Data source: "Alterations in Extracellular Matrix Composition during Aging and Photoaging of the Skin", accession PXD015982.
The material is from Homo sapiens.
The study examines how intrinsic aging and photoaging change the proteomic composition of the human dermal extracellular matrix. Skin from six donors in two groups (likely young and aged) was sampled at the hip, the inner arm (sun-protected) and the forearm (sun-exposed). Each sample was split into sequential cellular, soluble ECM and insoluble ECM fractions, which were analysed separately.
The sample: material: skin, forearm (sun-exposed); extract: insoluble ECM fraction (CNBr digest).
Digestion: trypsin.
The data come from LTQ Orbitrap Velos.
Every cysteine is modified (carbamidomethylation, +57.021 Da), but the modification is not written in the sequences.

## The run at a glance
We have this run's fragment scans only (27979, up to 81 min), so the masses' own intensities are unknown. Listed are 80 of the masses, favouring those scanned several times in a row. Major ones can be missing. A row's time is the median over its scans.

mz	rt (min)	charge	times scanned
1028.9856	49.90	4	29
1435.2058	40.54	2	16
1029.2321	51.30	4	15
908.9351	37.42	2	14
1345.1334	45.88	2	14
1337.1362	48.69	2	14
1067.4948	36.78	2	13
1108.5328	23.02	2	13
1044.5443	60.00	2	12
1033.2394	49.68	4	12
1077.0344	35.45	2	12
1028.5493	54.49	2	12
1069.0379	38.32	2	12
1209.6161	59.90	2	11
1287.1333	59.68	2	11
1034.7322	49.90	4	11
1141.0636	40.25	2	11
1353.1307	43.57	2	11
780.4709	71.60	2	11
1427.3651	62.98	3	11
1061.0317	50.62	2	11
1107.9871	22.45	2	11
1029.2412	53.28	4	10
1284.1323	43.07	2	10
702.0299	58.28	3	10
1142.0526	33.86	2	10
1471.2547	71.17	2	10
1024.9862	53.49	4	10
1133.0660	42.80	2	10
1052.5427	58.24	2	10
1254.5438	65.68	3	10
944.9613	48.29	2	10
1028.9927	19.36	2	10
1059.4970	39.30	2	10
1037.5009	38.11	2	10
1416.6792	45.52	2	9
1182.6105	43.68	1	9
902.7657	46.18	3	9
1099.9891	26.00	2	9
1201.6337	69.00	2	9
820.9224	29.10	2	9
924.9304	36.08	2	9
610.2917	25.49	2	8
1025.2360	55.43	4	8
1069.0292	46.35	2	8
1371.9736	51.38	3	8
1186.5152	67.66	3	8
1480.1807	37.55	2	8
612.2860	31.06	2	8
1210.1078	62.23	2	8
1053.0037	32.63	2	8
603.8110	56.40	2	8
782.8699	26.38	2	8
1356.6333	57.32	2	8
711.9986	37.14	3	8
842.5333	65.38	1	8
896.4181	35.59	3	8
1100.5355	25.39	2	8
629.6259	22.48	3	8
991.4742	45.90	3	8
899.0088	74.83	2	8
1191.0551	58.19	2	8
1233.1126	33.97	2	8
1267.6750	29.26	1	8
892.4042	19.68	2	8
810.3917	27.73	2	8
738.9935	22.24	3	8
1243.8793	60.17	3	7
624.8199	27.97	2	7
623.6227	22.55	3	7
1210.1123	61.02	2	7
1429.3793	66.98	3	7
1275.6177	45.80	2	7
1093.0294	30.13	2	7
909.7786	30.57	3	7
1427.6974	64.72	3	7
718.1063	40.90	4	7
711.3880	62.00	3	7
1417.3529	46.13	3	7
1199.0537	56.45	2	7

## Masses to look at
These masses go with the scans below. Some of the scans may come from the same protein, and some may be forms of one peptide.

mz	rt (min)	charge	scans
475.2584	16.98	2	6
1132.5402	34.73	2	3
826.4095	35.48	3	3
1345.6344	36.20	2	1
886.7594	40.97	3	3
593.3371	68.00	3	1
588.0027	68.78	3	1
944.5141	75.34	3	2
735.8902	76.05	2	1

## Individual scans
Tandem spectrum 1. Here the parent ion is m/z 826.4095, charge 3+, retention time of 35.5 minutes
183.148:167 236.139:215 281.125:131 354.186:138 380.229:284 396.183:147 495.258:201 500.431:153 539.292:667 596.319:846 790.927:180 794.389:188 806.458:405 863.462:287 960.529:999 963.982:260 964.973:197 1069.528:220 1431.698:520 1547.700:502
Peaks accounted for: 539.29 y5; 596.32 y6; 806.46 y8; 863.46 y9; 960.53 y10; 495.26 b6; 236.14 b3-H2O
Top candidate: GPVGPSGP(+15.99)P(+15.99)GKDGTSGHPGPIGPP(+15.99)GPR (0.20); or GPVGP(+15.99)SGPP(+15.99)GKDGTSGHPGPIGPP(+15.99)GPR (0.10)
Positional isomers that this scan does not fully resolve.
Protein: Collagen alpha-1(III) chain (COL3A1, P02461), if the peptide is right

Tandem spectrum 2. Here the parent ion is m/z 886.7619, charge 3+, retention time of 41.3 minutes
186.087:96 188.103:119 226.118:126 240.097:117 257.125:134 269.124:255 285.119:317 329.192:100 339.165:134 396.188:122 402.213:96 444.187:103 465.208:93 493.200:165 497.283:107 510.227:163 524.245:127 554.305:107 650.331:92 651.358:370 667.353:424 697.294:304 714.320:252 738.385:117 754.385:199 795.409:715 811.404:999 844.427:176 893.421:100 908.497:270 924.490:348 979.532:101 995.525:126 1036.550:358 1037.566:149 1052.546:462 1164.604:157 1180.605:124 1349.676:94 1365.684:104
Peaks accounted for: 329.19 y3; 497.28 y5; 554.31 y6; 667.35 y7; 754.39 y8; 811.40 y9; 924.49 y10; 995.53 y11; 1052.55 y12; 1180.61 y13; 1365.68 y15; 844.43 y19(2+); 714.32 b8; 697.29 b8-NH3; 186.09 int. GQ; 226.12 int. GPA; 257.13 int. QQ; 269.12 int. PGN; 285.12 int. GNP(+15.99); 339.17 int. SPGP; 396.19 int. P(+15.99)GPAG; 510.23 int. PGNP(+15.99)GA
Top candidate: GFPGNP(+15.99)GAP(+15.99)GSPGPAGQQGAIGSP(+15.99)GPAGPR (0.20); or GFP(+15.99)GNPGAP(+15.99)GSPGPAGQQGAIGSP(+15.99)GPAGPR (0.20)
Positional isomers that this scan does not fully resolve.
Protein: Collagen alpha-1(III) chain (COL3A1, P02461), if the peptide is right

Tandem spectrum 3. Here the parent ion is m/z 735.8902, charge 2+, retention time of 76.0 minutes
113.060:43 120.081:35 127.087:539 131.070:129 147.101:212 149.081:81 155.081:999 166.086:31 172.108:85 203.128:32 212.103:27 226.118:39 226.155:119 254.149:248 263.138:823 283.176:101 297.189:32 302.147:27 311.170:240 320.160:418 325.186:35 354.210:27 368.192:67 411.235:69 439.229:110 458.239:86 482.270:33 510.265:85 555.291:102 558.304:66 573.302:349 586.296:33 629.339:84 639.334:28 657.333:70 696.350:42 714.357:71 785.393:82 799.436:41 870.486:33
Peaks accounted for: 166.09 y1; 263.14 y2; 320.16 y3; 573.30 y6; 226.12 b3; 325.19 b4; 439.23 b6; 510.27 b7; 657.33 b8; 785.39 b10; 302.15 y3-H2O; 297.19 a4; 411.24 a6; 482.27 a7; 629.34 a8; 254.15 int. PGV; 311.17 int. PGVG; 368.19 int. PGVGG; 120.08 imm(F)
Top candidate: APGVGGAFAGIPGVGPF (0.99)
Protein: Elastin (ELN, P15502)

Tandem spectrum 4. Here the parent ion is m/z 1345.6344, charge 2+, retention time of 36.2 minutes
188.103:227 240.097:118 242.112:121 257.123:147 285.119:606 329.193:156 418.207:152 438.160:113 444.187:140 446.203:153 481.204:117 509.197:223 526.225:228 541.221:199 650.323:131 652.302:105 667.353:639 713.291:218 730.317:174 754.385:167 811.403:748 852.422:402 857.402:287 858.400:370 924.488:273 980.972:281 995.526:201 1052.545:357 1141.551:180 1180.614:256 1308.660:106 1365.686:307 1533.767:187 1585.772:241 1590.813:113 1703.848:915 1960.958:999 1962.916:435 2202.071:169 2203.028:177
Peaks accounted for: 329.19 y3; 667.35 y7; 754.39 y8; 811.40 y9; 924.49 y10; 995.53 y11; 1052.55 y12; 1180.61 y13; 1308.66 y14; 1365.69 y15; 1533.77 y17; 1590.81 y18; 1703.85 y19; 852.42 y19(2+); 1960.96 y22; 980.97 y22(2+); 2202.07 y25; 730.32 b8; 650.32 y7-NH3; 713.29 b8-NH3; 242.11 int. P(+15.99)GA; 257.12 int. QQ; 285.12 int. P(+15.99)GN; 526.23 int. P(+15.99)GNP(+15.99)GA
Top candidate: GFP(+15.99)GNP(+15.99)GAP(+15.99)GSP(+15.99)GPAGQQGAIGSP(+15.99)GPAGPR (0.65)
Protein: Collagen alpha-1(III) chain (COL3A1, P02461), if the peptide is right

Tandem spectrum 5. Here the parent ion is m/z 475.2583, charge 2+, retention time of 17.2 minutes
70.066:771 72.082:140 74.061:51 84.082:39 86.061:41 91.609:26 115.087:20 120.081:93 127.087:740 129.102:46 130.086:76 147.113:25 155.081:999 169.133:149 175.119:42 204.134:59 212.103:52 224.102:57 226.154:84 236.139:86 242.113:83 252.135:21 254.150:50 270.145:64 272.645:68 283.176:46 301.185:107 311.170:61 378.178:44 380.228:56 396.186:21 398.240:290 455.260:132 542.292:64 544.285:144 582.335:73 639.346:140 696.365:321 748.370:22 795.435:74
Peaks accounted for: 147.11 y1; 204.13 y2; 301.19 y3; 398.24 y4; 455.26 y5; 542.29 y6; 639.35 y7; 696.37 y8; 795.44 y9; 155.08 b2; 254.15 b3; 311.17 b4; 129.10 y1-H2O; 130.09 y1-NH3; 283.18 y3-H2O; 380.23 y4-H2O; 236.14 b3-H2O; 127.09 a2; 226.15 a3; 224.10 int. GPS-H2O; 242.11 int. GPS; 252.14 int. GPP; 70.07 imm(P); 72.08 imm(V); 84.08 imm(K-NH3)
Top candidate: GPVGPSGPPGK (0.99)
Protein: Collagen alpha-1(III) chain (COL3A1, P02461)

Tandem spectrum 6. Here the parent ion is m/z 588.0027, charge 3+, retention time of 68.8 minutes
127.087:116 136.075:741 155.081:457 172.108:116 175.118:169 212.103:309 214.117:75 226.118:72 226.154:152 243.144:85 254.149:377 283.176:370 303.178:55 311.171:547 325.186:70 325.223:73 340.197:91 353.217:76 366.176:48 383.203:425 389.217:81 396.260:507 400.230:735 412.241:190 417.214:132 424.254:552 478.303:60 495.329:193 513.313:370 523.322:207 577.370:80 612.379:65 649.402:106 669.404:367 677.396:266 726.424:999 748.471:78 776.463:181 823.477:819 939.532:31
Peaks accounted for: 175.12 y1; 303.18 y3; 400.23 y4; 513.31 y5; 612.38 y6; 669.40 y7; 726.42 y8; 823.48 y9; 412.24 y9(2+); 254.15 b3; 353.22 b4; 523.32 b6; 677.40 b8; 776.46 b9; 939.53 b10; 383.20 y4-NH3; 226.15 a3; 325.22 a4; 495.33 a6; 649.40 a8; 748.47 a9; 127.09 int. PG-CO; 155.08 int. PG; 212.10 int. PGG; 214.12 int. GVG; 226.12 int. PGA; 311.17 int. PGVG; 325.19 int. GLPG; 417.21 int. PGVY; 424.25 int. PGVGL; 136.08 imm(Y)
Top candidate: VPGVGLPGVYPGGVLPGAR (0.99)
Protein: Elastin (ELN, P15502)

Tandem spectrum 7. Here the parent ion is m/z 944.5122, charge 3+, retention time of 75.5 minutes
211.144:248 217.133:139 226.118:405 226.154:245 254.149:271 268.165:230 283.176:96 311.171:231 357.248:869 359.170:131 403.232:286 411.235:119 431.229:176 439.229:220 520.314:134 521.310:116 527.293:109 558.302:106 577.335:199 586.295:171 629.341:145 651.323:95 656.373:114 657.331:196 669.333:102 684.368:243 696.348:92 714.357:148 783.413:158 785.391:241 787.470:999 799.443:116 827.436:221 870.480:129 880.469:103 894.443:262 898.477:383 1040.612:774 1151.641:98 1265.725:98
Compared with scan 3, the neutral mass is about 1360.75 Da heavier. The peaks in common include scan 3's b3, b6, b8 and b10.
Peaks accounted for: 357.25 y3; 520.31 y4; 577.34 y5; 787.47 y7; 1040.61 y10; 1265.73 y12; 226.12 b3; 439.23 b6; 657.33 b8; 785.39 b10; 898.48 b11; 880.47 b11-H2O; 411.24 a6; 629.34 a8; 870.48 a11; 211.14 int. IP; 254.15 int. PGV; 268.17 int. GIP; 311.17 int. PGVG; 359.17 int. GPFG; 431.23 int. PLGY; 521.31 int. PGVPLG
Top candidate: APGVGGAFAGIPGVGPFGGPQPGVPLGYPIK (0.90)
Protein: Elastin (ELN, P15502)

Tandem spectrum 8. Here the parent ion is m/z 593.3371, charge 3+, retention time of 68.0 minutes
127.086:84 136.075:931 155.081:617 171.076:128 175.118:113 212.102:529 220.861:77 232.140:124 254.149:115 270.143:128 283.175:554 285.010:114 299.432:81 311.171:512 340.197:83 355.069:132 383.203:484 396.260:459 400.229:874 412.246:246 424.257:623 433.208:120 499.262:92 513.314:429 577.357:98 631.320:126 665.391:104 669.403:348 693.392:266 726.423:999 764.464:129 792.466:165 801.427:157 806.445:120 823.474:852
Peaks accounted for: 175.12 y1; 400.23 y4; 513.31 y5; 669.40 y7; 726.42 y8; 823.47 y9; 412.25 y9(2+); 270.14 b3; 693.39 b8; 792.47 b9; 383.20 y4-NH3; 806.45 y9-NH3; 764.46 a9; 127.09 int. PG-CO; 155.08 int. PG; 171.08 int. P(+15.99)G; 212.10 int. PGG; 254.15 int. PGV; 311.17 int. PGGV; 424.26 int. PGGVL; 136.08 imm(Y)
Top candidate: VP(+15.99)GVGLPGVYPGGVLPGAR (0.45); or VPGVGLP(+15.99)GVYPGGVLPGAR (0.25)
Positional isomers that this scan does not fully resolve.
Protein: Elastin (ELN, P15502), if the peptide is right

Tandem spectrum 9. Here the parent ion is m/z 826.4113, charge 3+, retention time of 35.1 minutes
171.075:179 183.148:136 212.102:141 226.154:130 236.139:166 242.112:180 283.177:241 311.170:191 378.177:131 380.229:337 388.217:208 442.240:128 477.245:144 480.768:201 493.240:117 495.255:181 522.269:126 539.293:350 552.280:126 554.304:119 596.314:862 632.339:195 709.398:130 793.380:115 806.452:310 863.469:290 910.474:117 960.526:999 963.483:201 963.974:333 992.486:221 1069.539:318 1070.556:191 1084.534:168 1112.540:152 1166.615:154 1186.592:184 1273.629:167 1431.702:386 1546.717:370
Peaks accounted for: no assignments
Top candidate: no peptide assigned

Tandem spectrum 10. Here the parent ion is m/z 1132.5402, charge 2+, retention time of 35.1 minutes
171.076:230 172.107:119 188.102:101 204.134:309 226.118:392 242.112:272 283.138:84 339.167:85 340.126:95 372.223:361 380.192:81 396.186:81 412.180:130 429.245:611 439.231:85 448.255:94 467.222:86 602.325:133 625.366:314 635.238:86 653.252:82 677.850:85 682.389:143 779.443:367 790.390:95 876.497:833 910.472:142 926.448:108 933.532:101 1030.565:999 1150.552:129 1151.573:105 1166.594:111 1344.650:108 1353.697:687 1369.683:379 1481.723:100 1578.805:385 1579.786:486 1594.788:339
Peaks accounted for: 204.13 y2; 372.22 y4; 429.25 y5; 625.37 y7; 682.39 y8; 779.44 y9; 876.50 y10; 933.53 y11; 1030.57 y12; 1578.81 y18; 910.47 y21(2+); 340.13 b4-H2O; 171.08 int. P(+15.99)G; 226.12 int. GPA; 242.11 int. P(+15.99)GA; 283.14 int. GPAG; 412.18 int. P(+15.99)GAP(+15.99)G; 448.26 int. PPGPV
Top candidate: GENGSP(+15.99)GAP(+15.99)GAP(+15.99)GHPGPPGPVGPAGK (0.15); or GENGSPGAP(+15.99)GAP(+15.99)GH(+15.99)PGPPGPVGPAGK (0.05); or GENGSPGAP(+15.99)GAP(+15.99)GHP(+15.99)GPPGPVGPAGK (0.05); or GENGSP(+15.99)GAPGAP(+15.99)GH(+15.99)PGPPGPVGPAGK (0.05)
Positional isomers that this scan does not fully resolve.
Protein: Collagen alpha-1(III) chain (COL3A1, P02461), if the peptide is right

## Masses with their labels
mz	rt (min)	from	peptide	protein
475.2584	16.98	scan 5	GPVGPSGPPGK	COL3A1
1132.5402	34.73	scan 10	GENGSP(+15.99)GAP(+15.99)GAP(+15.99)GHPGPPGPVGPAGK (only a guess)	COL3A1, if the peptide is right
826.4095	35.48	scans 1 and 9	GPVGPSGP(+15.99)P(+15.99)GKDGTSGHPGPIGPP(+15.99)GPR (only a guess)	COL3A1, if the peptide is right
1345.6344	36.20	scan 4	GFP(+15.99)GNP(+15.99)GAP(+15.99)GSP(+15.99)GPAGQQGAIGSP(+15.99)GPAGPR (uncertain)	COL3A1, if the peptide is right
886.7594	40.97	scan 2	GFPGNP(+15.99)GAP(+15.99)GSPGPAGQQGAIGSP(+15.99)GPAGPR (only a guess)	COL3A1, if the peptide is right
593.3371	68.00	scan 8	VP(+15.99)GVGLPGVYPGGVLPGAR (only a guess)	ELN, if the peptide is right
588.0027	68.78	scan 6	VPGVGLPGVYPGGVLPGAR	ELN
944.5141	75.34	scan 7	APGVGGAFAGIPGVGPFGGPQPGVPLGYPIK	ELN
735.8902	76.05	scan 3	APGVGGAFAGIPGVGPF	ELN

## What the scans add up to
- Scans 3, 6 and 7: 3 peptides of Elastin (ELN, P15502). These scans cover residues 141-159 and 179-209 of its 786 residues. Scan 8 may belong here too.